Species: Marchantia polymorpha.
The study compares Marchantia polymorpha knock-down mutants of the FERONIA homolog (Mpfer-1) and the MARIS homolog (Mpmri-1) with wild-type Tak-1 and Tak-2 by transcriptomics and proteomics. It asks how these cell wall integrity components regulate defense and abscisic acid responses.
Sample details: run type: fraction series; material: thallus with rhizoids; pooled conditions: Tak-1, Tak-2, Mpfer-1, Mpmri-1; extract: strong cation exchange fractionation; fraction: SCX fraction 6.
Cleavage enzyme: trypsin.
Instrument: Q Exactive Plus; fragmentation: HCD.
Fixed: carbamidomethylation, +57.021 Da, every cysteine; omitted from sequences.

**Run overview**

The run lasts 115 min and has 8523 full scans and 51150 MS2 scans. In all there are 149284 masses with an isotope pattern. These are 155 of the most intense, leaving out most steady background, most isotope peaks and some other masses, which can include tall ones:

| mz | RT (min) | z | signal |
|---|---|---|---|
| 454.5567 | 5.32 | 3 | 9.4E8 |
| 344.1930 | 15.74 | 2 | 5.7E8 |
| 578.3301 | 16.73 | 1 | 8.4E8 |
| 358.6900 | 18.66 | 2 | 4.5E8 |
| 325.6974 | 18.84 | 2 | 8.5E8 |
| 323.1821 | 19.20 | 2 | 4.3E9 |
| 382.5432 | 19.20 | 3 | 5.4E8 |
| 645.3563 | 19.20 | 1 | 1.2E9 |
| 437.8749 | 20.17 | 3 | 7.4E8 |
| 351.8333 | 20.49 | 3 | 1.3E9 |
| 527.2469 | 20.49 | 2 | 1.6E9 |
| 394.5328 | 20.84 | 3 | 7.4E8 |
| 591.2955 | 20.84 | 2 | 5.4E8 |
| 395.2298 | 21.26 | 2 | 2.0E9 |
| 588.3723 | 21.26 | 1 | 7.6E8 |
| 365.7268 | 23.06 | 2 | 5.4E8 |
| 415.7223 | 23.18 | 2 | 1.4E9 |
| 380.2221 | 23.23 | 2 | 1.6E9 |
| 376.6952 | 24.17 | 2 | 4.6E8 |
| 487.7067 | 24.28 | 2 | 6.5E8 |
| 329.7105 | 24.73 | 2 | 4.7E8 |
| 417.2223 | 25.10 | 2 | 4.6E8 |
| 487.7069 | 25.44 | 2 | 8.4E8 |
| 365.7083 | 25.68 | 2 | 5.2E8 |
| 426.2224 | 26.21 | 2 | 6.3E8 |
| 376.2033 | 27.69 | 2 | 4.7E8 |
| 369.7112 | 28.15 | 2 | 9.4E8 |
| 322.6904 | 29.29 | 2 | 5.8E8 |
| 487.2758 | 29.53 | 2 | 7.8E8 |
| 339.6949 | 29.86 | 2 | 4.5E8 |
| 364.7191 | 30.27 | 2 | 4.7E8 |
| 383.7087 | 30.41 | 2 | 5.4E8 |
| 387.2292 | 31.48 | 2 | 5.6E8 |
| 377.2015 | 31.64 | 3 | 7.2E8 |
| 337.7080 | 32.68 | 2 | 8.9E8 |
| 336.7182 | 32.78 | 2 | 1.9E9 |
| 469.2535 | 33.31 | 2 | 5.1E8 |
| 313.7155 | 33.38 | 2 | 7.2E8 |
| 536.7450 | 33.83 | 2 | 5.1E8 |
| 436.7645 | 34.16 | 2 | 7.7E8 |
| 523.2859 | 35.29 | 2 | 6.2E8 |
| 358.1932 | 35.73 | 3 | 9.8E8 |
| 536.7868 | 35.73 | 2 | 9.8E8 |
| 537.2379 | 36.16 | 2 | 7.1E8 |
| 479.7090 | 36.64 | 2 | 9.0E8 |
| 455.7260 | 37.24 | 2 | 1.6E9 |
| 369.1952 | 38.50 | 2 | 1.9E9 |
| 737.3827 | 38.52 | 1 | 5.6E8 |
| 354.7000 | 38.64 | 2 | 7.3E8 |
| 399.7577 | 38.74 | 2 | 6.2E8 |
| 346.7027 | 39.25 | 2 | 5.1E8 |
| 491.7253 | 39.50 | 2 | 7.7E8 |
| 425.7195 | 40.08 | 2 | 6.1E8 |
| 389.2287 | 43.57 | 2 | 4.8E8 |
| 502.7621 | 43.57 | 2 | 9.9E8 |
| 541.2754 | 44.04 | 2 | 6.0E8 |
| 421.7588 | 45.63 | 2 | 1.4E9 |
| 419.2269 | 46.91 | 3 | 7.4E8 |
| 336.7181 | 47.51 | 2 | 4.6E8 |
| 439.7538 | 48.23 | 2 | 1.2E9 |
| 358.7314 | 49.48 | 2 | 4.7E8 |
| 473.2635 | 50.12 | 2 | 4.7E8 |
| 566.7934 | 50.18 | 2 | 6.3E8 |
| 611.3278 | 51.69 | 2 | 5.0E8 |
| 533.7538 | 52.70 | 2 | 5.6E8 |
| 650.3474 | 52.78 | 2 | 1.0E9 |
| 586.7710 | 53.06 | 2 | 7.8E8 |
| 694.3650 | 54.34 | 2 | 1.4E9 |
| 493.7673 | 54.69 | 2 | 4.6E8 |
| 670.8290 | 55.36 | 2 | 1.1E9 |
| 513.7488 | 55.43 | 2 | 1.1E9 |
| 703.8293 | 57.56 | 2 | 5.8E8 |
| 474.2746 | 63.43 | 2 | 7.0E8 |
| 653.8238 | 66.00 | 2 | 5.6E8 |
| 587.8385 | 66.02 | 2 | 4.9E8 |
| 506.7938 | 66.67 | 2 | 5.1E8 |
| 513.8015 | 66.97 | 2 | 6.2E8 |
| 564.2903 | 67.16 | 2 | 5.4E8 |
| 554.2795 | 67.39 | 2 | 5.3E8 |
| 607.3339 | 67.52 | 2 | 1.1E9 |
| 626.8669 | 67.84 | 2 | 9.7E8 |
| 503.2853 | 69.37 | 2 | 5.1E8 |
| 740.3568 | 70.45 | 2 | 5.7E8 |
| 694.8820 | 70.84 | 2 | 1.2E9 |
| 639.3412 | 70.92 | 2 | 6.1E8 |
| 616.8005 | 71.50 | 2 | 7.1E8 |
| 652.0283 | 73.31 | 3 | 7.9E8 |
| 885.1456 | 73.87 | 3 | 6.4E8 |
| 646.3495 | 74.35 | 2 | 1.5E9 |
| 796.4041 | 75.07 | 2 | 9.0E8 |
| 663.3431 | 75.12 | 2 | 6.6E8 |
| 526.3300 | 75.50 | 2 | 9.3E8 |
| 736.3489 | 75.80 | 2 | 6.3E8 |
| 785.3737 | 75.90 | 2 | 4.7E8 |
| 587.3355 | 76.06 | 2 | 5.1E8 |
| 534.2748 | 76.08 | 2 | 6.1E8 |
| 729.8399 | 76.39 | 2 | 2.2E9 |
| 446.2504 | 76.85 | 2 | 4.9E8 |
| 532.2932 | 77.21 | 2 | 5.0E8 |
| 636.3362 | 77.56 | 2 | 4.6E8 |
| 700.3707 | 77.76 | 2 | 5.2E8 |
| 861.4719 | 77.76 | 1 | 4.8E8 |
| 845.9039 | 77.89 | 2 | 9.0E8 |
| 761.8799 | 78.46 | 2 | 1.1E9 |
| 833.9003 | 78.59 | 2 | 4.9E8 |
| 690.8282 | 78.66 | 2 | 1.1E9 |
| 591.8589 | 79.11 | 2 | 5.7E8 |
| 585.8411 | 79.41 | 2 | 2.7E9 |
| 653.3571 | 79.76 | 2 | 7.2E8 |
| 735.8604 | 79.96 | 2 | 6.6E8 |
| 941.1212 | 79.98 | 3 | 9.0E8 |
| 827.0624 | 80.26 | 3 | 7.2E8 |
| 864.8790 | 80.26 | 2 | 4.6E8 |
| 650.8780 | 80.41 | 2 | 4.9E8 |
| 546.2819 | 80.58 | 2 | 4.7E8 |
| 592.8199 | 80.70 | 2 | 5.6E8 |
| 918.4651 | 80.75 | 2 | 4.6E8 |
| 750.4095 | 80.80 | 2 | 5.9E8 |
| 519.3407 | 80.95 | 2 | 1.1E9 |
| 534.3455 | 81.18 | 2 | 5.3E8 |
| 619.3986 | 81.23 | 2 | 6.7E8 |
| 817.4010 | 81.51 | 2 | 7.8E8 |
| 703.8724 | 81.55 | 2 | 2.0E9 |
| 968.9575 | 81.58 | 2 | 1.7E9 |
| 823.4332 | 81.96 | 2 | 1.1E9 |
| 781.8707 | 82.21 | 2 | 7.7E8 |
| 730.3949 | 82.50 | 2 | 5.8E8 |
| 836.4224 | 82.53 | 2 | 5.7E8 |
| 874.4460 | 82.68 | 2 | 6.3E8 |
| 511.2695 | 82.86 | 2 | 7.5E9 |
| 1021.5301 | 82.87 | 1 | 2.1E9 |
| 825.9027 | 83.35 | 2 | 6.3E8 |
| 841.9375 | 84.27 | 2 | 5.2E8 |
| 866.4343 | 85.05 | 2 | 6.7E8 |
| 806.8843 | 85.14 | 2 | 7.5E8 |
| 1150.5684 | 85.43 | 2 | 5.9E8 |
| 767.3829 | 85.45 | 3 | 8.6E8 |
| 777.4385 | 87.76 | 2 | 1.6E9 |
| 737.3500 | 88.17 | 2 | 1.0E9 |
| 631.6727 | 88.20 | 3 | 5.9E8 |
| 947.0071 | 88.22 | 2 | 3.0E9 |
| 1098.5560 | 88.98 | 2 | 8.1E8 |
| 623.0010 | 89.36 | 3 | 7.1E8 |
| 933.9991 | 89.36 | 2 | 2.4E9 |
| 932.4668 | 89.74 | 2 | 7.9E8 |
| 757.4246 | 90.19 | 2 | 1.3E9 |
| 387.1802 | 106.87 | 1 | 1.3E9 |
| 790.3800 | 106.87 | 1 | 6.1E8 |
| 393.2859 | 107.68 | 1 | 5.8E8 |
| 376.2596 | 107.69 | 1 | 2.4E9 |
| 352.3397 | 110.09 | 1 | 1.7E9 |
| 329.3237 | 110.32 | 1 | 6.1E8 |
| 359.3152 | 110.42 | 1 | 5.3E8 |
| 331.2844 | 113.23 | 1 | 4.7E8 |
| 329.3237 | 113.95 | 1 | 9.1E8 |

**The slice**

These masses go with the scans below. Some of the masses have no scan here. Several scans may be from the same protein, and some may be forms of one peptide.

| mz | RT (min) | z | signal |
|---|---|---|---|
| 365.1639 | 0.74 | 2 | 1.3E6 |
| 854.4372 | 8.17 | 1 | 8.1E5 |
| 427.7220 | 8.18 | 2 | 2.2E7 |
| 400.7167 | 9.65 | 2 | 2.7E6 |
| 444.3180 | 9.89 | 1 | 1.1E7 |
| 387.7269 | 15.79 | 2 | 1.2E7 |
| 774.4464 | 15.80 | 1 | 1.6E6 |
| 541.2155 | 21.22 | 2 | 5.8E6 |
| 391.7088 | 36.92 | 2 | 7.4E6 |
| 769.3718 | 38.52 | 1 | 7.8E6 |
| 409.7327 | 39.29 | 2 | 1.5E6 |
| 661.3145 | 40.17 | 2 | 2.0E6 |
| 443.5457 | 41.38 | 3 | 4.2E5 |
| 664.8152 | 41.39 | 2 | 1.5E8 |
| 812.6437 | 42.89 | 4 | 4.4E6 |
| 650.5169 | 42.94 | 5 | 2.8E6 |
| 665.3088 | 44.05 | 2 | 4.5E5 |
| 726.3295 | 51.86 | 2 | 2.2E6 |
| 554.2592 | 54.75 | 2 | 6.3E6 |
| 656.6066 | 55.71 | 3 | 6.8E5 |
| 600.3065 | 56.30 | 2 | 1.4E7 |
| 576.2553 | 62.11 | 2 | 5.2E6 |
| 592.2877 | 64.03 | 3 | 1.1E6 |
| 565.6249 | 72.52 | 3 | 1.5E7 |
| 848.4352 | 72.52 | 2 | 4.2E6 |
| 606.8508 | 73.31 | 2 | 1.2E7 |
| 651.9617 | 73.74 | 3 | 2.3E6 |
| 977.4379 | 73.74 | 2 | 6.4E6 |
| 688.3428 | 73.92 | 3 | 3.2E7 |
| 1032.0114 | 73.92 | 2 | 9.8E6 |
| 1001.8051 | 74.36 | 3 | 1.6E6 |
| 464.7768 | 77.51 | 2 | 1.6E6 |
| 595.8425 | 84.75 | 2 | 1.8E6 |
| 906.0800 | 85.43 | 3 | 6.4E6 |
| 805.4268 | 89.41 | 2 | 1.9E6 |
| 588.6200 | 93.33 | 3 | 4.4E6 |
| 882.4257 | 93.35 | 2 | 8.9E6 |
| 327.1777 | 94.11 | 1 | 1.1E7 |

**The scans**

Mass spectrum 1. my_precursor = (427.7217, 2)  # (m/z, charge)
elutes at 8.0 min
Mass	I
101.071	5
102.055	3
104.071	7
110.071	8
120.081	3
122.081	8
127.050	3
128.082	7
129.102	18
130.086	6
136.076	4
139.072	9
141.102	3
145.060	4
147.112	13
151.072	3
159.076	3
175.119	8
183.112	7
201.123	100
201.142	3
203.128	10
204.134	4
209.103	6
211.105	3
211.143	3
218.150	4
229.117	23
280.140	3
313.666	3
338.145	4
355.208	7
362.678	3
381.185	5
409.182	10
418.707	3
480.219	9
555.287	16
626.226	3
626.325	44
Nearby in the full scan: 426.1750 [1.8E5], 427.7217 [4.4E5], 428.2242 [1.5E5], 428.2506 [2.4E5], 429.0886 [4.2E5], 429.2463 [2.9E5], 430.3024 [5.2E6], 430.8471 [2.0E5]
Suggested sequence: DLAEAHAK (0.98)
Matched peaks: E immonium = 102.055, H immonium = 110.071, y1-18 = 129.102, y1-17 = 130.086, y1 = 147.112, a2 = 201.123, int AH = 209.103, b2-18 = 211.105, y2 = 218.150, b2 = 229.117, int AHA = 280.140, y6(2+) = 313.666, int EAH = 338.145, y3 = 355.208, int AEAH = 409.182, y5 = 555.287, y6 = 626.325

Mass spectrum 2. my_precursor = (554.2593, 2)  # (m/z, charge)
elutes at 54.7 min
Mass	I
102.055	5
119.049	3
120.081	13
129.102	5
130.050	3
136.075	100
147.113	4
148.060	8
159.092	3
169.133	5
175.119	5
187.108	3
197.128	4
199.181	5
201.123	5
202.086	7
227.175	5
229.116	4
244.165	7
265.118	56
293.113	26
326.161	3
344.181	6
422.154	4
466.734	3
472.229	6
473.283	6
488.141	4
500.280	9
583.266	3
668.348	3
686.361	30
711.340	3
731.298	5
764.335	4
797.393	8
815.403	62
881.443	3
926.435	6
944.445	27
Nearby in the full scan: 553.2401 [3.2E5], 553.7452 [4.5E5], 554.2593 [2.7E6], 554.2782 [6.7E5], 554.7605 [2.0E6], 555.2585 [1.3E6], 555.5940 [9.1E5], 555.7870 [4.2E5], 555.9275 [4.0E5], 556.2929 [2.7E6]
Suggested sequence: YEEWRPVE (0.99)
Matched peaks: E immonium = 102.055, y1-18 = 130.050, Y immonium = 136.075, y1 = 148.060, W immonium = 159.092, int PV-28 = 169.133, int PV = 197.128, y2-18 = 229.116, a2 = 265.118, b2 = 293.113, y3 = 344.181, b3 = 422.154, int EWR = 472.229, y4 = 500.280, y5-18 = 668.348, y5 = 686.361, b5 = 764.335, y6-18 = 797.393, y6 = 815.403, y7-18 = 926.435, y7 = 944.445

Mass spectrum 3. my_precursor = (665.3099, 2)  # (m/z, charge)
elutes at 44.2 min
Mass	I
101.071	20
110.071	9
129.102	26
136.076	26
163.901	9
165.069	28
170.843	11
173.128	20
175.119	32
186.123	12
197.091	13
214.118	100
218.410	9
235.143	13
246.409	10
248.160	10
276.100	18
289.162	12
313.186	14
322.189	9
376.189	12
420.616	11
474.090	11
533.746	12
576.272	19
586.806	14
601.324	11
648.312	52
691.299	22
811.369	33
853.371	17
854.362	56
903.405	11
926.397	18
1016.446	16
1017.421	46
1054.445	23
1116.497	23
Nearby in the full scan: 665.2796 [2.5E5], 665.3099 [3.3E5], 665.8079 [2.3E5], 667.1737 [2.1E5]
Suggested sequence: VNVYYN[Deamidated]EASGGR (0.99)
Matched peaks: Y immonium = 136.076, y1 = 175.119, a2 = 186.123, b2-17 = 197.091, b2 = 214.118, y3 = 289.162, b3 = 313.186, y4 = 376.189, y6 = 576.272, y7 = 691.299, y8 = 854.362, y9 = 1017.421, y10 = 1116.497

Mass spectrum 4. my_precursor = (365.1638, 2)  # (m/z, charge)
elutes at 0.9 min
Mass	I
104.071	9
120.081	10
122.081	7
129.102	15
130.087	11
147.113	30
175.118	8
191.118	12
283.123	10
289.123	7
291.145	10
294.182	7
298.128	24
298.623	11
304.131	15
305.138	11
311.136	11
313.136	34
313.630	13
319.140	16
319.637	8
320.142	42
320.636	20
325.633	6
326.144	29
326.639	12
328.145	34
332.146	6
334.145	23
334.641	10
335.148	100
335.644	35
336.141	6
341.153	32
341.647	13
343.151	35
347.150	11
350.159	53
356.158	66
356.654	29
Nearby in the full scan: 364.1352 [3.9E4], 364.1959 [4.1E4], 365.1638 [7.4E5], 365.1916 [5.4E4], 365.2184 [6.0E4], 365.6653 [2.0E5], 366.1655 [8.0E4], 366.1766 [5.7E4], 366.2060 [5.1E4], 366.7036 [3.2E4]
Suggested sequence: no peptide assigned

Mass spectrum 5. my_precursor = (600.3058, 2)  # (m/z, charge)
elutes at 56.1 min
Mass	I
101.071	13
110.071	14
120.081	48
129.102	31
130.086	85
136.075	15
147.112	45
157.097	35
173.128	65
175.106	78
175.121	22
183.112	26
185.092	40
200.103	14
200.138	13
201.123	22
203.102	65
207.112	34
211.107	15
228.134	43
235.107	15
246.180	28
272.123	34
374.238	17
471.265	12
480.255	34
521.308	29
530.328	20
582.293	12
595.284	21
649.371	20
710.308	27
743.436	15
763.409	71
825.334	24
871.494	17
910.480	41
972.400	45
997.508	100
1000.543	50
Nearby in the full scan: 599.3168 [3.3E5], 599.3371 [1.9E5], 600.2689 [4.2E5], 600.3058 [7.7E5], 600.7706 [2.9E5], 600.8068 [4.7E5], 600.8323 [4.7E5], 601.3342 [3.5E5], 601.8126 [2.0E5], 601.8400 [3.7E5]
Suggested sequence: TTSFNQFQVK (0.99)
Matched peaks: Q immonium = 101.071, F immonium = 120.081, y1-18 = 129.102, y1-17 = 130.086, y1 = 147.112, a2 = 175.106, b2-18 = 185.092, int QV-28 = 200.138, b2 = 203.102, int SF-28 = 207.112, int QV = 228.134, int SF = 235.107, y2 = 246.180, b3-18 = 272.123, y3 = 374.238, y4 = 521.308, y5 = 649.371, y6 = 763.409, y7 = 910.480, y8 = 997.508

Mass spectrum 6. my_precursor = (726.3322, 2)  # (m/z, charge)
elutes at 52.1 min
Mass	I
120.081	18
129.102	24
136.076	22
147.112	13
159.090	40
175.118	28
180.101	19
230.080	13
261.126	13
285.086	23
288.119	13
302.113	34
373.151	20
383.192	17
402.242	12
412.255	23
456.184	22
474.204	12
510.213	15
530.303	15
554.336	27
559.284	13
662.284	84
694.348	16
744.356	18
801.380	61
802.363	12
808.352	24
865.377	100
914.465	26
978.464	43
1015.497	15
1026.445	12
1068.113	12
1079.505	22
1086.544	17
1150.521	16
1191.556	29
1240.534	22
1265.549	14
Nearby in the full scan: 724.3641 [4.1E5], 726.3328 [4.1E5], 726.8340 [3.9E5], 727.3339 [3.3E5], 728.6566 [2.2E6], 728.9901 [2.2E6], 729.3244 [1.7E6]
Suggested sequence: WDATLGGQTM[Oxidation]EAR (0.99)
Matched peaks: W immonium = 159.090, y1 = 175.118, int DAT = 288.119, b2 = 302.113, b3 = 373.151, b4-18 = 456.184, b4 = 474.204, y5-64 = 559.284, y7-64 = 744.356, y8-64 = 801.380, y7 = 808.352, y8 = 865.377, y9-64 = 914.465, y9 = 978.464, y10 = 1079.505, y11-64 = 1086.544

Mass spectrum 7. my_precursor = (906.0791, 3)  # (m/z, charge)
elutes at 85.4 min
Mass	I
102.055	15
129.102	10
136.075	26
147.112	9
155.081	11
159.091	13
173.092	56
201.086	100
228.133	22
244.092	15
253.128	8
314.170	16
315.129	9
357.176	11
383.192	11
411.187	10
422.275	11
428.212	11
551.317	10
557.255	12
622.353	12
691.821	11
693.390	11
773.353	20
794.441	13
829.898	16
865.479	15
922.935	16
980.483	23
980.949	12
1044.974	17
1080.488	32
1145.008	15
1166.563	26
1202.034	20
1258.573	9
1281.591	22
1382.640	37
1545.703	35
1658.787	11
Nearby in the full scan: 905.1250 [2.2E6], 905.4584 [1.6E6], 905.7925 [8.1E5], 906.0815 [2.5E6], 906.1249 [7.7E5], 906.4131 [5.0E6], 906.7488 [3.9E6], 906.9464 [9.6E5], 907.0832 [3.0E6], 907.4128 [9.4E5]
Suggested sequence: AELNEAEDWLYTDGEDATAAEFKK (0.99)
Matched peaks: E immonium = 102.055, y1-18 = 129.102, Y immonium = 136.075, y1 = 147.112, W immonium = 159.091, a2 = 173.092, b2 = 201.086, int LN = 228.133, int NE = 244.092, b3 = 314.170, int NEA = 315.129, int ELN = 357.176, b4-17 = 411.187, y3 = 422.275, b4 = 428.212, y4 = 551.317, b5 = 557.255, y5 = 622.353, y13(2+) = 691.821, y6 = 693.390, y14(2+) = 773.353, y7 = 794.441, y15(2+) = 829.898, y8 = 865.479, y16(2+) = 922.935, y18(2+) = 1044.974, y19(2+) = 1080.488, y20(2+) = 1145.008, y11 = 1166.563, y21(2+) = 1202.034, y22(2+) = 1258.573, y12 = 1281.591, y13 = 1382.640, y14 = 1545.703, y15 = 1658.787

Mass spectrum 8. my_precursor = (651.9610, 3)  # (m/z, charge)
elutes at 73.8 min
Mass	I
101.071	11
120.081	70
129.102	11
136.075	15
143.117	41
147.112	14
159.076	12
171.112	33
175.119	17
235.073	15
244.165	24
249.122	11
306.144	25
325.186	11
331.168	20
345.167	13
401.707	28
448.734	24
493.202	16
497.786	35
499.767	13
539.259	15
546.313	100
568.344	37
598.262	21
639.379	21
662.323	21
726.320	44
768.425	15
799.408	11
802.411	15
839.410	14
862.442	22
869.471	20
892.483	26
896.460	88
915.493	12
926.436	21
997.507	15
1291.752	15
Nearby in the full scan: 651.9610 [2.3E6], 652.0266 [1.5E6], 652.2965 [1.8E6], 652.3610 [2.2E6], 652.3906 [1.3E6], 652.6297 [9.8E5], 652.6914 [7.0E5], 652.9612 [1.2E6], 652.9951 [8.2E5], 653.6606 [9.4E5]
Suggested sequence: M[Oxidation]SSTFVGNSTSIQEM[Oxidation]FR (0.90)
Matched peaks: Q immonium = 101.071, F immonium = 120.081, y1 = 175.119, b2 = 235.073, y4 = 598.262, y5-64 = 662.323, b7 = 726.320, y6 = 839.410, y7-64 = 862.442, y7 = 926.436
Probable co-eluting peptide: VAPEEHPVLLTEAPLNPK [z=3] - y1 = 147.112, b2 = 171.112, y2 = 244.165, y5 = 568.344, y6 = 639.379, y7 = 768.425, y8 = 869.471, y12 = 1291.752

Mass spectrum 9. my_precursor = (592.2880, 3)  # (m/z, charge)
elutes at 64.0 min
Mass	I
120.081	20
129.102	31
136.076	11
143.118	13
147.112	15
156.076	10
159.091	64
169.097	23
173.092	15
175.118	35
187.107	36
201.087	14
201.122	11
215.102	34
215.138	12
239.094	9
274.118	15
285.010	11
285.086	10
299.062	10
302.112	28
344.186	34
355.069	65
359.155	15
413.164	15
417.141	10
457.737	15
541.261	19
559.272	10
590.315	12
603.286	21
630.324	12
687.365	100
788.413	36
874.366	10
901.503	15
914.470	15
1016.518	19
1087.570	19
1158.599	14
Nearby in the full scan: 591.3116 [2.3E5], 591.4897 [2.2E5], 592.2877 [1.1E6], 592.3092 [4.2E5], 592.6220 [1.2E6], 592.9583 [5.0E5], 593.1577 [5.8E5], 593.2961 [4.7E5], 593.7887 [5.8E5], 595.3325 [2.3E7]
Suggested sequence: VDWDTAADITPGEEKK (0.99)
Matched peaks: y1-18 = 129.102, y1 = 147.112, W immonium = 159.091, int TA = 173.092, a2 = 187.107, b2 = 215.102, int IT = 215.138, int DW-28 = 274.118, int DW = 302.112, y6(2+) = 344.186, int DTAA = 359.155, int PGEE = 413.164, int DWD = 417.141, int PGEEK = 541.261, y5 = 590.315, y12(2+) = 630.324, y6 = 687.365, y7 = 788.413, b8 = 874.366, y8 = 901.503, y9 = 1016.518, y10 = 1087.570, y11 = 1158.599

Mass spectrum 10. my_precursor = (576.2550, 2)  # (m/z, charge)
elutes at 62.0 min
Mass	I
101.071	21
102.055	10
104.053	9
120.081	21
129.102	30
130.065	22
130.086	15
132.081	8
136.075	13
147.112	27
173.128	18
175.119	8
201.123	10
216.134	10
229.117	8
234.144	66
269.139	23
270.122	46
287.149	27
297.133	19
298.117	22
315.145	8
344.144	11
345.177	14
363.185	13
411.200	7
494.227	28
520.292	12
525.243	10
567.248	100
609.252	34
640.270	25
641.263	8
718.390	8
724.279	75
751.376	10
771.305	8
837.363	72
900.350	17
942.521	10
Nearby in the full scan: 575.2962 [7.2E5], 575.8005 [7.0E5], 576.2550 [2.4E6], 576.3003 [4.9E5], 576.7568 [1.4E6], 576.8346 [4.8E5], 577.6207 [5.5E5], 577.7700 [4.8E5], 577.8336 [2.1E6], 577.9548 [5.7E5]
Suggested sequence: QWLDDMESK (0.99)
Matched peaks: a1 = 101.071, E immonium = 102.055, M immonium = 104.053, y1-18 = 129.102, y1-17 = 130.086, y1 = 147.112, int LD-28 = 201.123, y2-18 = 216.134, int LD = 229.117, y2 = 234.144, a2 = 287.149, b2-18 = 297.133, b2-17 = 298.117, b2 = 315.145, int LDD = 344.144, y3-18 = 345.177, y3 = 363.185, b3-17 = 411.200, y4 = 494.227, b4-18 = 525.243, precursor-18(2+) = 567.248, y5 = 609.252, b5-18 = 640.270, y6 = 724.279, b6-18 = 771.305, y7 = 837.363, b7-18 = 900.350

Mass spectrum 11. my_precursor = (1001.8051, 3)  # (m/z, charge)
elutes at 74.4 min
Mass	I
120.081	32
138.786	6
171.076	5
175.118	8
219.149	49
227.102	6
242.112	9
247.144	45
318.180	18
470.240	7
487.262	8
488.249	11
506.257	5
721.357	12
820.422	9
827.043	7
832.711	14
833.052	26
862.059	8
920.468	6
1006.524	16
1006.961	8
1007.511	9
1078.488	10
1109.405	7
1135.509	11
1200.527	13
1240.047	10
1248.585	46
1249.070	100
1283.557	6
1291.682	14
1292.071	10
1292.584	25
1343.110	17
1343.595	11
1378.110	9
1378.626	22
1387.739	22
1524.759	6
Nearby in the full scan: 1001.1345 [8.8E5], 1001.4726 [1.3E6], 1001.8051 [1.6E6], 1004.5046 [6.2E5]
Suggested sequence: FVATSPEN[Deamidated]GSGDAEDHPANVSVVSFSPQR isolated at M+1 (0.70); FVATSPENGSGDAEDHPANVSVVSFSPQR isolated at M+2 (0.15)
Either deamidation, or the instrument picked a heavier isotope.
Matched peaks (top candidate): F immonium = 120.081, y1 = 175.118, a2 = 219.149, int PE = 227.102, b2 = 247.144, b3 = 318.180, y4-17 = 470.240, y4 = 487.262, b5-18 = 488.249, b5 = 506.257, y6 = 721.357, y7 = 820.422, y17(2+) = 920.468, y9 = 1006.524, y21(2+) = 1078.488, y23(2+) = 1200.527, y24-18(2+) = 1240.047, y24(2+) = 1249.070, y25-18(2+) = 1283.557, y25(2+) = 1292.584, y26(2+) = 1343.110, y27(2+) = 1378.626, y13 = 1387.739

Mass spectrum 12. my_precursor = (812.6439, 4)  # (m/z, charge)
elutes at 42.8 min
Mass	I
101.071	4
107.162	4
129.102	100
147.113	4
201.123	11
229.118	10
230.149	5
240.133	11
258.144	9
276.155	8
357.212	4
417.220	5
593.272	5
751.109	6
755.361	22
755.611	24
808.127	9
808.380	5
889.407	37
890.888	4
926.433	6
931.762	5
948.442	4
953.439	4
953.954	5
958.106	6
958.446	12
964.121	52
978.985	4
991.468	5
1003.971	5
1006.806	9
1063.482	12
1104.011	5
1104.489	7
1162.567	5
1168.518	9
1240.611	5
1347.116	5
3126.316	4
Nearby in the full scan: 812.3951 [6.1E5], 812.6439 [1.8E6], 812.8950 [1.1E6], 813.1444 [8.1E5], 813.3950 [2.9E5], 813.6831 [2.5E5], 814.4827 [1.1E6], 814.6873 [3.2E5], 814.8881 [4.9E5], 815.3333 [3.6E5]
Suggested sequence: VEKPTENIEAETKPSESSQVDDTAKQEEK isolated at M+1 (0.98)
Matched peaks: Q immonium = 101.071, y1-18 = 129.102, y1 = 147.113, a2 = 201.123, b2 = 229.118, int TK = 230.149, y2-18 = 258.144, y2 = 276.155, b3 = 357.212, y7(2+) = 417.220, y16(3+) = 593.272, y27(4+) = 755.361, y27(4+)+i = 755.611, precursor-17(4+) = 808.127, precursor-17(4+)+i = 808.380, y16(2+) = 889.407, y25(3+) = 931.762, y17(2+) = 953.439, y26(3+) = 964.121, b18(2+) = 978.985, y18(2+) = 1003.971, y27(3+) = 1006.806, y9 = 1063.482, y20(2+) = 1104.011, y10 = 1162.567, y21(2+) = 1168.518, b11 = 1240.611

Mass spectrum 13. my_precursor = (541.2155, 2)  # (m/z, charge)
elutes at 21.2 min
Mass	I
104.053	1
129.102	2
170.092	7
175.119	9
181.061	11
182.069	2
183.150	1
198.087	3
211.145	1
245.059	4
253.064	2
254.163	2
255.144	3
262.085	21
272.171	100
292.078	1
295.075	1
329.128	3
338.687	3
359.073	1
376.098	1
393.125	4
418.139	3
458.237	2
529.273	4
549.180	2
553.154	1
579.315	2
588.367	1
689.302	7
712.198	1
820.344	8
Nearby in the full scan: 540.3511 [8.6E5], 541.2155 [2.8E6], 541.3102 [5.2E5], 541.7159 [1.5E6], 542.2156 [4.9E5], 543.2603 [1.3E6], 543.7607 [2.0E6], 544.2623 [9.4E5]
Suggested sequence: NM[Oxidation]MCAADPR (0.99)
Matched peaks: M immonium = 104.053, y1 = 175.119, b2-64 = 198.087, b2-17 = 245.059, y2-18 = 254.163, y2-17 = 255.144, b2 = 262.085, y2 = 272.171, int MC = 292.078, b3-64 = 329.128, b3-17 = 376.098, b3 = 393.125, int CAAD = 418.139, y4 = 458.237, y5 = 529.273, b4 = 553.154, y6 = 689.302, y7 = 820.344

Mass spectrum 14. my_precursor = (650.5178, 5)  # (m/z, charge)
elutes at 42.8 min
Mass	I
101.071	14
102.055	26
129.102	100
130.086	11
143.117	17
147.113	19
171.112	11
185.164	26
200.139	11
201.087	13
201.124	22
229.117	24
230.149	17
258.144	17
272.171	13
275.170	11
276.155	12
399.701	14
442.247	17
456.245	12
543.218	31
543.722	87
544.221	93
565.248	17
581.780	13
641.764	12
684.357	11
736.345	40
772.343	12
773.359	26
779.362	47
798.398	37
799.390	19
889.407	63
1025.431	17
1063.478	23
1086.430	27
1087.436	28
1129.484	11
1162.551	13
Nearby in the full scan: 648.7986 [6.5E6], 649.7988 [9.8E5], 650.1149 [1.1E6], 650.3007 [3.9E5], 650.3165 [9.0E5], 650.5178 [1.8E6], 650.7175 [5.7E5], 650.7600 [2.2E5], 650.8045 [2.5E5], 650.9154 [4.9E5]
Suggested sequence: VEKPTENIEAETKPSESSQVDDTAKQEEK isolated at M+2 (0.90)
Matched peaks: Q immonium = 101.071, E immonium = 102.055, y1-18 = 129.102, y1-17 = 130.086, y1 = 147.113, a2 = 201.124, b2 = 229.117, y2-18 = 258.144, y2 = 276.155, b7(2+) = 399.701, b8(2+) = 456.245, y10(2+) = 581.780, b6 = 684.357, y20(3+) = 736.345, y21(3+) = 779.362, b7 = 798.398, y16(2+) = 889.407, y9 = 1063.478, y10 = 1162.551

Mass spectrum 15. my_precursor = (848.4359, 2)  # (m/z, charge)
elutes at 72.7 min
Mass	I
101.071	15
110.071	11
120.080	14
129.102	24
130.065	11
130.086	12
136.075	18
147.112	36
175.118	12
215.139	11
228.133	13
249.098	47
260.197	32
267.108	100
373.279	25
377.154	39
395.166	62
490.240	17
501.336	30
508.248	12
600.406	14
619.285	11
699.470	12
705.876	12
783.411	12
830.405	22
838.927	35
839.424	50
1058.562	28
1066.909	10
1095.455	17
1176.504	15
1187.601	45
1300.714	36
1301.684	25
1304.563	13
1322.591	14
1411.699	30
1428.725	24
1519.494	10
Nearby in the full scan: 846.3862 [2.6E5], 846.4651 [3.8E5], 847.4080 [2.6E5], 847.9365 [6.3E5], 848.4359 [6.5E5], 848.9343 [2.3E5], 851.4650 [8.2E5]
Suggested sequence: EHQLEDEDVVQIIK isolated at M+1 (0.99)
Matched peaks: Q immonium = 101.071, H immonium = 110.071, y1-18 = 129.102, y1-17 = 130.086, y1 = 147.112, int VQ = 228.133, b2-18 = 249.098, y2 = 260.197, b2 = 267.108, y3 = 373.279, b3-18 = 377.154, b3 = 395.166, b4-18 = 490.240, y4 = 501.336, b4 = 508.248, y5 = 600.406, b5-18 = 619.285, y6 = 699.470, y12-18(2+) = 705.876, y13(2+) = 783.411, precursor-18(2+) = 838.927, precursor-17(2+) = 839.424, y9 = 1058.562, b9 = 1095.455, b10-18 = 1176.504, y10 = 1187.601, y11 = 1300.714, b11-18 = 1304.563, b11 = 1322.591

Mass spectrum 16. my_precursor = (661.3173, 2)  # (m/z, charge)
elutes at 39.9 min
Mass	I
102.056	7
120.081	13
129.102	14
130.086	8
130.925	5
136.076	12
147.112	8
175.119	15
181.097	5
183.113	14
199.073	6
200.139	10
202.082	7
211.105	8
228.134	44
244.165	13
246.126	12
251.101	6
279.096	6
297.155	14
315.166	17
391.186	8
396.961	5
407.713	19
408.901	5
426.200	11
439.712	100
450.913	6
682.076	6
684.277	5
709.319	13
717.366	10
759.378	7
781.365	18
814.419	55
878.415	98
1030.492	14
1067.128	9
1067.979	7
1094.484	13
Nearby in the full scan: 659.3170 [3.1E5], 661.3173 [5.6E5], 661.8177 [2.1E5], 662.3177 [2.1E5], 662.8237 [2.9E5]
Suggested sequence: LNSEPPNM[Oxidation]TFR (0.95)
Matched peaks: E immonium = 102.056, F immonium = 120.081, y1 = 175.119, a2 = 200.139, int NS = 202.082, b2-17 = 211.105, b2 = 228.134, b3-18 = 297.155, b3 = 315.166, y6(2+) = 391.186, y7-64(2+) = 407.713, b4-18 = 426.200, y7(2+) = 439.712, y6-64 = 717.366, y6 = 781.365, y7-64 = 814.419, y7 = 878.415, y9-64 = 1030.492, y9 = 1094.484

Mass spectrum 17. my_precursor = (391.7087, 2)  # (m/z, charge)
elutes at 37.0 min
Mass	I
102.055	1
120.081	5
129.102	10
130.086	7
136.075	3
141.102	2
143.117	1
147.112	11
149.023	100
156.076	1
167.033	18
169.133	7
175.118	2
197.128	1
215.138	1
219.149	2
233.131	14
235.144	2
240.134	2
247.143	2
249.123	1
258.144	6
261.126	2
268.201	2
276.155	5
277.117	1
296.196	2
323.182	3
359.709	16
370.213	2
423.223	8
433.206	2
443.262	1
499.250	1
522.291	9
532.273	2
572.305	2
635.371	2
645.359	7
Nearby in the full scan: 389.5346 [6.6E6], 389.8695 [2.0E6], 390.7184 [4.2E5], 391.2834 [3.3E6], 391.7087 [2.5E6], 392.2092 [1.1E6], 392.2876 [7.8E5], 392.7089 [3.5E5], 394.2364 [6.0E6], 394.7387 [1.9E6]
Suggested sequence: not identified

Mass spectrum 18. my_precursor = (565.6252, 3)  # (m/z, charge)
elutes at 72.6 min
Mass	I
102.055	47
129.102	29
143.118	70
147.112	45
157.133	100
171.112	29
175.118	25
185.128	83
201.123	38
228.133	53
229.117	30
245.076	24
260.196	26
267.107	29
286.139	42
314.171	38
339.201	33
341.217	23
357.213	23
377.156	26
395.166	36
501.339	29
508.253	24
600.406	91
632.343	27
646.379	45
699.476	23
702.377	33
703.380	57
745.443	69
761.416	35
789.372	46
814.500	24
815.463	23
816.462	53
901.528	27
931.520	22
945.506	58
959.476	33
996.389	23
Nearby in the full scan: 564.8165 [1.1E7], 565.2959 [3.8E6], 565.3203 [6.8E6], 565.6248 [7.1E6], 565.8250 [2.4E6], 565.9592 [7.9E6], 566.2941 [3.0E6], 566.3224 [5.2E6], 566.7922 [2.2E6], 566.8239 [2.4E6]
Suggested sequence: EHQLEDEDVVQIIK (0.99)
Matched peaks: a1 = 102.055, y1-18 = 129.102, y1 = 147.112, y2 = 260.196, b2 = 267.107, int DVV = 314.171, b3-18 = 377.156, b3 = 395.166, y4 = 501.339, b4 = 508.253, y5 = 600.406, y6 = 699.476, y7 = 814.500, b8 = 996.389
Probable co-eluting peptide: GLGLDDALEAR [z=2] - b2 = 171.112, y1 = 175.118, b3 = 228.133, b4 = 341.217, y7 = 789.372, y9 = 959.476

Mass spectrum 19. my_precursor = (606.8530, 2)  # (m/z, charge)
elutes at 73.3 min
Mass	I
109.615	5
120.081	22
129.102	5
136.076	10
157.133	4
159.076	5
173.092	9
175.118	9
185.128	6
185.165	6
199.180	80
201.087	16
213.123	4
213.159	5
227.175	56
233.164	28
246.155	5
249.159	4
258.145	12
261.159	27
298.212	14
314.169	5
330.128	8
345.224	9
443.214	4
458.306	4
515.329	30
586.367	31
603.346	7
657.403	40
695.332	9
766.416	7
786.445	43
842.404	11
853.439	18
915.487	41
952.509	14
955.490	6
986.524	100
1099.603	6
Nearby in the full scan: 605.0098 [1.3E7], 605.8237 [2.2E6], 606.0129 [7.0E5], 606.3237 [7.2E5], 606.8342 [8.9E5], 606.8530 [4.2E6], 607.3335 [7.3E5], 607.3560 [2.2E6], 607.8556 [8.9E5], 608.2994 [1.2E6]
Suggested sequence: LLAEEAAGIVAR (0.99)
Matched peaks: int LA-28 = 157.133, int AE-28 = 173.092, y1 = 175.118, int LA = 185.128, int IV-28 = 185.165, a2 = 199.180, int AE = 201.087, int IV = 213.159, b2 = 227.175, y2 = 246.155, b3 = 298.212, int LAE = 314.169, int AEE = 330.128, y3 = 345.224, int LAEE = 443.214, y4 = 458.306, y5 = 515.329, y6 = 586.367, y7 = 657.403, y8 = 786.445, y9 = 915.487, y10 = 986.524, y11 = 1099.603
Probable co-eluting peptide: SAVIFGYGDVGK [z=2] - b2 = 159.076, b3 = 258.145, y7 = 695.332, y8 = 842.404, y9 = 955.490

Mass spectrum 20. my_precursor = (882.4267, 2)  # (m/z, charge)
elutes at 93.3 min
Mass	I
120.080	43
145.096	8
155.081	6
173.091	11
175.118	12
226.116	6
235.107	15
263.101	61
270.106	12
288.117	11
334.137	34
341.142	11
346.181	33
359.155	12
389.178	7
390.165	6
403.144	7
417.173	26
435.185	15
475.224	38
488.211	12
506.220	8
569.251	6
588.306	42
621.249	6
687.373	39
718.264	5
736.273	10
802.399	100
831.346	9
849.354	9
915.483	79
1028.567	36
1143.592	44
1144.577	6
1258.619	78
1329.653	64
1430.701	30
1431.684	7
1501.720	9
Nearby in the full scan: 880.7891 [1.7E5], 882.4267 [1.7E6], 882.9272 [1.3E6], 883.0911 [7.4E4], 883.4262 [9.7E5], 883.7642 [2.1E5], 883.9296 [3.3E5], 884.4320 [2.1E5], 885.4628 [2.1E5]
Suggested sequence: FDATADDLIDVIEGNR (0.99)
Matched peaks: F immonium = 120.080, int AT-28 = 145.096, int AT-18 = 155.081, int AT = 173.091, y1 = 175.118, a2 = 235.107, b2 = 263.101, int DAT-18 = 270.106, int DAT = 288.117, b3 = 334.137, y3 = 346.181, int DATA = 359.155, int TADD = 403.144, b4-18 = 417.173, b4 = 435.185, y4 = 475.224, b5-18 = 488.211, b5 = 506.220, y5 = 588.306, b6 = 621.249, y6 = 687.373, b7-18 = 718.264, b7 = 736.273, y7 = 802.399, b8-18 = 831.346, b8 = 849.354, y8 = 915.483, y9 = 1028.567, y10 = 1143.592, y11 = 1258.619, y12 = 1329.653, y13 = 1430.701

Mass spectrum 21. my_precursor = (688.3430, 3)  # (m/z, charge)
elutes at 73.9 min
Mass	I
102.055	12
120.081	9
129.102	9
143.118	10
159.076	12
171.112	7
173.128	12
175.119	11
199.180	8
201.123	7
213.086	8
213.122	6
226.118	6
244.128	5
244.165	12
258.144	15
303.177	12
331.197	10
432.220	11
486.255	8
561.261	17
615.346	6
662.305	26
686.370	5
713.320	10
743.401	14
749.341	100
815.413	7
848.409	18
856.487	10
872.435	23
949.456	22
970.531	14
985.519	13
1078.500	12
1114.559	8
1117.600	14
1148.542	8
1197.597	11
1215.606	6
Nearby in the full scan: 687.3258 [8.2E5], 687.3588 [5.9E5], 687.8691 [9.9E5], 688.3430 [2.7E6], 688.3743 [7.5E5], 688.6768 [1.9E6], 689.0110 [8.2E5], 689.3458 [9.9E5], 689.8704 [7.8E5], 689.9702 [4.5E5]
Suggested sequence: DKLESLEGIETVSTEEQR (0.99)
Matched peaks: E immonium = 102.055, int GI-28 = 143.118, int GI = 171.112, int SL-28 = 173.128, y1 = 175.119, int SL = 201.123, b2-18 = 226.118, b2 = 244.128, y2 = 303.177, y3 = 432.220, b4 = 486.255, y4 = 561.261, y5 = 662.305, b6 = 686.370, y6 = 749.341, b7 = 815.413, y7 = 848.409, b8 = 872.435, y8 = 949.456, b9 = 985.519, y9 = 1078.500, b10 = 1114.559, b11-18 = 1197.597, b11 = 1215.606

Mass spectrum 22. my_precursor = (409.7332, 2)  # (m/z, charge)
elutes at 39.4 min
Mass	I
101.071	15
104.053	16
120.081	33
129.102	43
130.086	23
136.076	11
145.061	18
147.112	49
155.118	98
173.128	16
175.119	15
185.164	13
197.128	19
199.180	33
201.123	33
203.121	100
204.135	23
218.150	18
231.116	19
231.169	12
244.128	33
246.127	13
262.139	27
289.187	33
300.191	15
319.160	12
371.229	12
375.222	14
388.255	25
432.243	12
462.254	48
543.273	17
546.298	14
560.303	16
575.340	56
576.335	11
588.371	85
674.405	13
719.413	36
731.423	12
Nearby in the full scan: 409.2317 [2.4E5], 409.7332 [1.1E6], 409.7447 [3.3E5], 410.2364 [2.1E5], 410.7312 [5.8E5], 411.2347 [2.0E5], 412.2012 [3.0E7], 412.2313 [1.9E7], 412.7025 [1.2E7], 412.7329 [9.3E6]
Suggested sequence: SGVISLDK (0.99)
Matched peaks: y1-18 = 129.102, y1-17 = 130.086, b2 = 145.061, y1 = 147.112, b3 = 244.128, y2 = 262.139, int VIS = 300.191, y3 = 375.222, y4 = 462.254, y5 = 575.340, y6 = 674.405, y7 = 731.423

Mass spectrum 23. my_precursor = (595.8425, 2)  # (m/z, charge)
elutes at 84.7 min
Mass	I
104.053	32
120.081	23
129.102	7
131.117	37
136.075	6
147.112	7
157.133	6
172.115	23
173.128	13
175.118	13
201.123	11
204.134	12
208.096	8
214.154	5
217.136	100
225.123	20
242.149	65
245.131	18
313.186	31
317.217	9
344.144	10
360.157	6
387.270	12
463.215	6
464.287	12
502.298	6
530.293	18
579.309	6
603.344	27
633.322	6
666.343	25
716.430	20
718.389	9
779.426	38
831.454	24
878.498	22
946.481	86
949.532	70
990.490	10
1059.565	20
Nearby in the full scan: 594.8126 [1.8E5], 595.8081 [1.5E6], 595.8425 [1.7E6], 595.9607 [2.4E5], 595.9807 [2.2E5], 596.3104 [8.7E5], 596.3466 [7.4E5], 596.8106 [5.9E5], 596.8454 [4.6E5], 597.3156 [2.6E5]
Suggested sequence: LQAVLSDFLGK (0.99)
Matched peaks: F immonium = 120.081, y1-18 = 129.102, y1 = 147.112, int LS-28 = 173.128, int LS = 201.123, y2 = 204.134, a2 = 214.154, b2-17 = 225.123, b2 = 242.149, b3 = 313.186, y3 = 317.217, int LSDF = 463.215, y4 = 464.287, y10-18(2+) = 530.293, y5 = 579.309, y6 = 666.343, y7 = 779.426, y8 = 878.498, y9 = 949.532
Probable co-eluting peptide: MLDDLTDVLR [z=2] - y1 = 175.118, b2 = 245.131, b3 = 360.157, y3 = 387.270, y4 = 502.298, y5 = 603.344, y6 = 716.430, y7 = 831.454, y8 = 946.481, y9 = 1059.565

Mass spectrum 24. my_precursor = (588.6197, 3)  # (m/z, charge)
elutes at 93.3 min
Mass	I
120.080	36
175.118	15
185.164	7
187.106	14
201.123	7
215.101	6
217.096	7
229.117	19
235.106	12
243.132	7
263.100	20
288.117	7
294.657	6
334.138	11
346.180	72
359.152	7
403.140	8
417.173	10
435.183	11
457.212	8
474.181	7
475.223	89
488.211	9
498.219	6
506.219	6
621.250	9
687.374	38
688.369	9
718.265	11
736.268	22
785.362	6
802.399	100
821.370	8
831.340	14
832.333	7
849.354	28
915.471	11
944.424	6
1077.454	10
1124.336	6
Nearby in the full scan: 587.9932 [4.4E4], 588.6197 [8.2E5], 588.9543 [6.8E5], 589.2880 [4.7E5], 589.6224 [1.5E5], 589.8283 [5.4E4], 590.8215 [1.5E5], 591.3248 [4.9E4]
The same neutral mass as scan 20, in a different charge state and at about the same time. Shared peaks include scan 20's b7, b8, y1, y3, y4, y6, y7 and y8.
Suggested sequence: FDATADDLIDVIEGNR (0.99)
Matched peaks: F immonium = 120.080, y1 = 175.118, int DV-28 = 187.106, int DL-28 = 201.123, int DV = 215.101, int DL = 229.117, a2 = 235.106, int IE = 243.132, b2 = 263.100, int DAT = 288.117, y5(2+) = 294.657, b3 = 334.138, y3 = 346.180, int DATA = 359.152, int TADD = 403.140, b4-18 = 417.173, b4 = 435.183, y4-18 = 457.212, y4 = 475.223, b5-18 = 488.211, b5 = 506.219, b6 = 621.250, y6 = 687.374, b7-18 = 718.265, b7 = 736.268, y7-17 = 785.362, y7 = 802.399, b8-18 = 831.340, b8 = 849.354, y8 = 915.471, b9-18 = 944.424, b10 = 1077.454

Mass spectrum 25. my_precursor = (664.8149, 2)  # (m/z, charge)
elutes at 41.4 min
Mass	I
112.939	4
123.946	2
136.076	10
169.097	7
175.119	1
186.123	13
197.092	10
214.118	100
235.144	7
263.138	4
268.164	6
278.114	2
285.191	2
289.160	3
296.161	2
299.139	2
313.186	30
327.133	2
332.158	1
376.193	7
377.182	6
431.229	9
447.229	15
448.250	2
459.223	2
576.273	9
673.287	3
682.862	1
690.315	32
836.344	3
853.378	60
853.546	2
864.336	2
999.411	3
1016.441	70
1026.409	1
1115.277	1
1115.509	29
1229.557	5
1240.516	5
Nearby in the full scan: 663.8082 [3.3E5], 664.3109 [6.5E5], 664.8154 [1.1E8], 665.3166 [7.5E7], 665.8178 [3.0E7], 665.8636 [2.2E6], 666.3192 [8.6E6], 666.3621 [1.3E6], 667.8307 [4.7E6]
Against scan 3, the neutral mass is about 0.99 Da lighter. The peaks in common include scan 3's b2, b3, y1, y3, y4 and y6. Shifted by that mass: scan 3's y7 to 690.315, y8 to 853.378, y9 to 1016.441, y10 to 1115.509.
Suggested sequence: VNVYYNEASGGR (0.99)
Matched peaks: Y immonium = 136.076, y1 = 175.119, a2 = 186.123, b2-17 = 197.092, b2 = 214.118, int VY-28 = 235.144, int VY = 263.138, int YN = 278.114, a3 = 285.191, y3 = 289.160, b3-17 = 296.161, int YY-28 = 299.139, b3 = 313.186, int YY = 327.133, y4 = 376.193, int NVY = 377.182, y5 = 447.229, b4-17 = 459.223, y6 = 576.273, y7-17 = 673.287, y7 = 690.315, y8-17 = 836.344, y8 = 853.378, y9-17 = 999.411, y9 = 1016.441, y10 = 1115.509, y11 = 1229.557

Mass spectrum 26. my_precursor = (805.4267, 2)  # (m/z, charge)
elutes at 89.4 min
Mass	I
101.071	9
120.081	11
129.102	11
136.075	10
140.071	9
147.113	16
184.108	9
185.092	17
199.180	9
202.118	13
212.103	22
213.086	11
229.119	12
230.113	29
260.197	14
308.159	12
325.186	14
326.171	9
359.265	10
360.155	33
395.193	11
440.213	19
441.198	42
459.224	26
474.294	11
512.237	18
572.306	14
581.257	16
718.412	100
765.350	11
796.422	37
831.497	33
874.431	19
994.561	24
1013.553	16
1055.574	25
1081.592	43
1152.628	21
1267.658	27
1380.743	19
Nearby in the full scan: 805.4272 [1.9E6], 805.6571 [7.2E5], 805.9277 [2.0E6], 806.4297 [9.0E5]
Suggested sequence: QTLDASYLPFDVIK (0.99)
Matched peaks: a1 = 101.071, F immonium = 120.081, y1-18 = 129.102, Y immonium = 136.075, y1 = 147.113, a2 = 202.118, b2-18 = 212.103, b2-17 = 213.086, int LD = 229.119, b2 = 230.113, y2 = 260.197, b3-18 = 325.186, b3-17 = 326.171, y3 = 359.265, int PFD = 360.155, b4-18 = 440.213, b4-17 = 441.198, int PFDV = 459.224, y4 = 474.294, b5-17 = 512.237, int PFDVI = 572.306, y6 = 718.412, precursor-18(2+) = 796.422, y7 = 831.497, b8-18 = 874.431, y8 = 994.561, y9 = 1081.592, y10 = 1152.628, y11 = 1267.658, y12 = 1380.743

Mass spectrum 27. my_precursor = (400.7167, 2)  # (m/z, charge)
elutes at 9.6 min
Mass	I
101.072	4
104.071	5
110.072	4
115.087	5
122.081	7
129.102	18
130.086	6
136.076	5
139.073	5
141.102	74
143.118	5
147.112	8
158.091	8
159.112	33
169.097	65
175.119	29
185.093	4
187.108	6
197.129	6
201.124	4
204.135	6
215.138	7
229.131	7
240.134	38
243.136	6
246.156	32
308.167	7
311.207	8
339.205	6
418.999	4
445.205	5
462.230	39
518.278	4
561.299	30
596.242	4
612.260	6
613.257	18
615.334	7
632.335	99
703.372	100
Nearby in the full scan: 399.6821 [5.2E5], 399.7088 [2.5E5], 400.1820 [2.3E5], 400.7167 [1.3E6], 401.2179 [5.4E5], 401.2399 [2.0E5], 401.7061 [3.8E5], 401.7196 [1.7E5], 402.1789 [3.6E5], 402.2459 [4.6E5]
Suggested sequence: PAAVSEAR (0.99)
Matched peaks: a2 = 141.102, y1-17 = 158.091, int VS-28 = 159.112, b2 = 169.097, y1 = 175.119, int VS = 187.108, y2-17 = 229.131, b3 = 240.134, y2 = 246.156, a4 = 311.207, b4 = 339.205, y4-17 = 445.205, y4 = 462.230, y5 = 561.299, y6 = 632.335, y7 = 703.372

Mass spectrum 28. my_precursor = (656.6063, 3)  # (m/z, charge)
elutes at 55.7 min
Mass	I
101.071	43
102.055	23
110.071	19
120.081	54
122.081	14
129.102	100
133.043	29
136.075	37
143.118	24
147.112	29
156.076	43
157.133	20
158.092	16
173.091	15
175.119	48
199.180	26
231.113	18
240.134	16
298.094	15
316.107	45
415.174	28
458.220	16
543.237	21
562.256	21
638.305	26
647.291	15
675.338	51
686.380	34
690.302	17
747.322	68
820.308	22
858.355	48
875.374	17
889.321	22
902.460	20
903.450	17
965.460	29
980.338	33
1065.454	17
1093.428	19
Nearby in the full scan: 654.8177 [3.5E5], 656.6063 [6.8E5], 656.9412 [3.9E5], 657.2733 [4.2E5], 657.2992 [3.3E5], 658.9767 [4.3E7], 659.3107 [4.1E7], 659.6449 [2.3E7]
Suggested sequence: KEAESCDCLQGFQVCH (0.99)
Matched peaks: Q immonium = 101.071, E immonium = 102.055, H immonium = 110.071, F immonium = 120.081, C(cam) immonium = 133.043, y1 = 156.076, b2-18 = 240.134, y2-18 = 298.094, y2 = 316.107, y3 = 415.174, b4 = 458.220, y4 = 543.237, y5 = 690.302, y6 = 747.322, b7 = 820.308, y7-17 = 858.355, y7 = 875.374, b8 = 980.338, b9 = 1093.428

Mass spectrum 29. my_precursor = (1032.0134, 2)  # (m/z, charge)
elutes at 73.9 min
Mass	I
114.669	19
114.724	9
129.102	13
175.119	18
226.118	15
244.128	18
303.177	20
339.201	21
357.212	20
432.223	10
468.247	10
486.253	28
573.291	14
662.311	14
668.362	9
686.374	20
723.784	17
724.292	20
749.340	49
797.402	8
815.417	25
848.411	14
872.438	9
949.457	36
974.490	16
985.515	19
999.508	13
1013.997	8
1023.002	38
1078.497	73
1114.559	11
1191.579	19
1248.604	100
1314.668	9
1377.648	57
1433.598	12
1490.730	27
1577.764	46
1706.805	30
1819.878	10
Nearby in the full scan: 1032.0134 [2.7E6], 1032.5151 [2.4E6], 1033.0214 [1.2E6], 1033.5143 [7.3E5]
The same neutral mass as scan 21, in a different charge state and at about the same time. Shared peaks include scan 21's y1, y2, y3, y5, y6, y7, y8 and y9.
Suggested sequence: DKLESLEGIETVSTEEQR (0.99)
Matched peaks: y1 = 175.119, b2-18 = 226.118, b2 = 244.128, y2 = 303.177, b3-18 = 339.201, b3 = 357.212, y3 = 432.223, b4-18 = 468.247, b4 = 486.253, b5 = 573.291, y5 = 662.311, b6-18 = 668.362, b6 = 686.374, y6 = 749.340, b7-18 = 797.402, b7 = 815.417, y7 = 848.411, b8 = 872.438, y8 = 949.457, y17(2+) = 974.490, b9 = 985.515, precursor-18(2+) = 1023.002, y9 = 1078.497, b10 = 1114.559, y10 = 1191.579, y11 = 1248.604, b12 = 1314.668, y12 = 1377.648, y13 = 1490.730, y14 = 1577.764, y15 = 1706.805, y16 = 1819.878

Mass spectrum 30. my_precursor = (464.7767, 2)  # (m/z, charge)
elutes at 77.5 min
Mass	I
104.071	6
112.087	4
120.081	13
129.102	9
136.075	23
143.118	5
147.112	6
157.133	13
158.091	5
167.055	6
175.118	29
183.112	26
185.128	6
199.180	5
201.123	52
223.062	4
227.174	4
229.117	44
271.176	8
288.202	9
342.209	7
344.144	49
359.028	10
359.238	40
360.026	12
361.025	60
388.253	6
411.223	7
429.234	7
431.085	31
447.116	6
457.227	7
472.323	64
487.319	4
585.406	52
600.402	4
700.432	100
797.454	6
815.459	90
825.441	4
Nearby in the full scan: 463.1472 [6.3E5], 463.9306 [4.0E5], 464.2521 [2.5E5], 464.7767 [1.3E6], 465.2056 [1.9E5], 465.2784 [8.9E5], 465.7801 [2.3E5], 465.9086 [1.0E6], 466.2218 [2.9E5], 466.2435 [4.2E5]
Suggested sequence: LDDLLALR (0.99)
Matched peaks: R-17 immonium = 112.087, int LA-28 = 157.133, y1-17 = 158.091, y1 = 175.118, int LA = 185.128, int LL-28 = 199.180, a2 = 201.123, int LL = 227.174, b2 = 229.117, y2-17 = 271.176, y2 = 288.202, y3-17 = 342.209, b3 = 344.144, y3 = 359.238, a4 = 429.234, b4 = 457.227, y4 = 472.323, y5 = 585.406, y6 = 700.432, y7-18 = 797.454, y7 = 815.459

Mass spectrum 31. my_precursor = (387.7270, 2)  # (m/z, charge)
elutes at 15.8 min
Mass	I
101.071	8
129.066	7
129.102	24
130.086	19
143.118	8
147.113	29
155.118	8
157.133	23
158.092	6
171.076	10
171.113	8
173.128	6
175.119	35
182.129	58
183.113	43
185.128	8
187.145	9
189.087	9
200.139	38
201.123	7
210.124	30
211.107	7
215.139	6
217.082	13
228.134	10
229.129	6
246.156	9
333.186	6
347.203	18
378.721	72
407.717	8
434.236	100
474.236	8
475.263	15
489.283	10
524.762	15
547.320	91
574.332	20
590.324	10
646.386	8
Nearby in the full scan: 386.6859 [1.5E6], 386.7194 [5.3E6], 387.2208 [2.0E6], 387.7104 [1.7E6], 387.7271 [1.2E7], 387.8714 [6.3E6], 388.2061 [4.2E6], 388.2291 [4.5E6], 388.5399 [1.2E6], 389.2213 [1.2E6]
Suggested sequence: QVISTAR (0.99)
Matched peaks: a1 = 101.071, y1-17 = 158.092, int ST-18 = 171.076, int IS-28 = 173.128, y1 = 175.119, int IS-18 = 183.113, int ST = 189.087, a2 = 200.139, int IS = 201.123, b2-18 = 210.124, b2-17 = 211.107, b2 = 228.134, y2-17 = 229.129, y2 = 246.156, y3 = 347.203, precursor-18(2+) = 378.721, y4 = 434.236, y5 = 547.320, y6 = 646.386

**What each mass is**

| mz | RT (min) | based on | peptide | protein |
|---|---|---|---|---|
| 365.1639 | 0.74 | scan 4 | no label | - |
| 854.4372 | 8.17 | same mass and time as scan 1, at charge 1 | DLAEAHAK | Uncharacterized protein (A0A176WKM4) |
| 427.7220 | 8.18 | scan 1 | DLAEAHAK | Uncharacterized protein (A0A176WKM4) |
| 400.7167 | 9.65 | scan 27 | PAAVSEAR | Uncharacterized protein (A0A176WKM4) |
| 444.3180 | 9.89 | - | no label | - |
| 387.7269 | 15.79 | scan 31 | QVISTAR | OBG-type G domain-containing protein (A0A176VQN8) |
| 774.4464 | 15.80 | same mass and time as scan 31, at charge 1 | QVISTAR | OBG-type G domain-containing protein (A0A176VQN8) |
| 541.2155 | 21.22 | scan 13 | NM[Oxidation]MCAADPR | Tubulin beta chain (A0A176W0X4) |
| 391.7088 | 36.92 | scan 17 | no label | - |
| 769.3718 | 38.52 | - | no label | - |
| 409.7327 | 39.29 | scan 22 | SGVISLDK | Uncharacterized protein (A0A176WKM4) |
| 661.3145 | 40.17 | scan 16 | LNSEPPNM[Oxidation]TFR | OBG-type G domain-containing protein (A0A176VQN8) |
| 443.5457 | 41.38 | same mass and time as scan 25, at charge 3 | VNVYYNEASGGR | a variant or close relative of Tubulin beta chain (A0A176W0X4) |
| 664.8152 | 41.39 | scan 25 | VNVYYNEASGGR | a variant or close relative of Tubulin beta chain (A0A176W0X4) |
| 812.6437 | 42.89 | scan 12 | VEKPTENIEAETKPSESSQVDDTAKQEEK isolated at M+1 | Uncharacterized protein (A0A176WKM4) |
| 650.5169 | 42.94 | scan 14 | VEKPTENIEAETKPSESSQVDDTAKQEEK isolated at M+2 | Uncharacterized protein (A0A176WKM4) |
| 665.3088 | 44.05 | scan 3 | VNVYYN[Deamidated]EASGGR | a variant or close relative of Tubulin beta chain (A0A176W0X4) |
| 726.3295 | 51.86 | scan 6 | WDATLGGQTM[Oxidation]EAR | Uncharacterized protein (A0A176WKM4) |
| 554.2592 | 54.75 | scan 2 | YEEWRPVE | NADH dehydrogenase [ubiquinone] 1 alpha subcomplex subunit 12 (A0A176VW72) |
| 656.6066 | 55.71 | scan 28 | KEAESCDCLQGFQVCH | Tubulin beta chain (A0A176W0X4) |
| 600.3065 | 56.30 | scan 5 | TTSFNQFQVK | Uncharacterized protein (A0A176WKM4) |
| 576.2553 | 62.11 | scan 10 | QWLDDMESK | Uncharacterized protein (A0A176WKM4) |
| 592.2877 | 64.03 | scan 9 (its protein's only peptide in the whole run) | VDWDTAADITPGEEKK | Uncharacterized protein (A0AAF6AQC7) (rests on one peptide) |
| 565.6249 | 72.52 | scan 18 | EHQLEDEDVVQIIK | OBG-type G domain-containing protein (A0A176VQN8) |
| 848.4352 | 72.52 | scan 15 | EHQLEDEDVVQIIK isolated at M+1 | OBG-type G domain-containing protein (A0A176VQN8) |
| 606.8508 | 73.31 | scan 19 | LLAEEAAGIVAR | Uncharacterized protein (A0A176WKM4) |
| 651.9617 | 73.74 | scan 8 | M[Oxidation]SSTFVGNSTSIQEM[Oxidation]FR | a variant or close relative of Tubulin beta chain (A0A176W0X4) |
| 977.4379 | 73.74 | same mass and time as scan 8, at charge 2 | M[Oxidation]SSTFVGNSTSIQEM[Oxidation]FR | a variant or close relative of Tubulin beta chain (A0A176W0X4) |
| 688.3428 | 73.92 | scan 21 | DKLESLEGIETVSTEEQR | Uncharacterized protein (A0A176WKM4) |
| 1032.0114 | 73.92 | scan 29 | DKLESLEGIETVSTEEQR | Uncharacterized protein (A0A176WKM4) |
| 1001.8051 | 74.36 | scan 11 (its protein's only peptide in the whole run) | FVATSPEN[Deamidated]GSGDAEDHPANVSVVSFSPQR isolated at M+1 (uncertain) | Myb/SANT-like DNA-binding domain-containing protein (A0A176VHN9) (rests on one peptide) |
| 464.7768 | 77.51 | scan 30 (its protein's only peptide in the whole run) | LDDLLALR | Uncharacterized protein (A0A176W499) (rests on one peptide) |
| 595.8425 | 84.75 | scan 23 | LQAVLSDFLGK | Uncharacterized protein (A0A176WKM4) |
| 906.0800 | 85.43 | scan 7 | AELNEAEDWLYTDGEDATAAEFKK | Uncharacterized protein (A0A176WKM4) |
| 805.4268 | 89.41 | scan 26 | QTLDASYLPFDVIK | Uncharacterized protein (A0A176WKM4) |
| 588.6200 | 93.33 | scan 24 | FDATADDLIDVIEGNR | OBG-type G domain-containing protein (A0A176VQN8) |
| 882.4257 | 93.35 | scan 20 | FDATADDLIDVIEGNR | OBG-type G domain-containing protein (A0A176VQN8) |
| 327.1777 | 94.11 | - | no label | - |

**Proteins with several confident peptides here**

- Scans 1, 5, 6, 7, 10, 12, 14, 19, 21, 22, 23, 26, 27 and 29: 12 peptides of Uncharacterized protein (AXG93_2852s1330, A0A176WKM4). These scans cover residues 82-93, 115-128, 160-167, 255-264, 268-280, 392-402, 542-549, 703-720, 725-748, 771-778, 815-823 and 864-892 of its 917 residues.
- Scans 3, 8, 13, 25 and 28: 4 peptides of Tubulin beta chain (AXG93_4022s1140, A0A176W0X4) or of its close relatives.
- Scans 15, 16, 18, 20, 24 and 31: 4 peptides of OBG-type G domain-containing protein (AXG93_3271s1090, A0A176VQN8). These scans cover residues 135-141, 173-183, 224-239 and 354-367 of its 379 residues.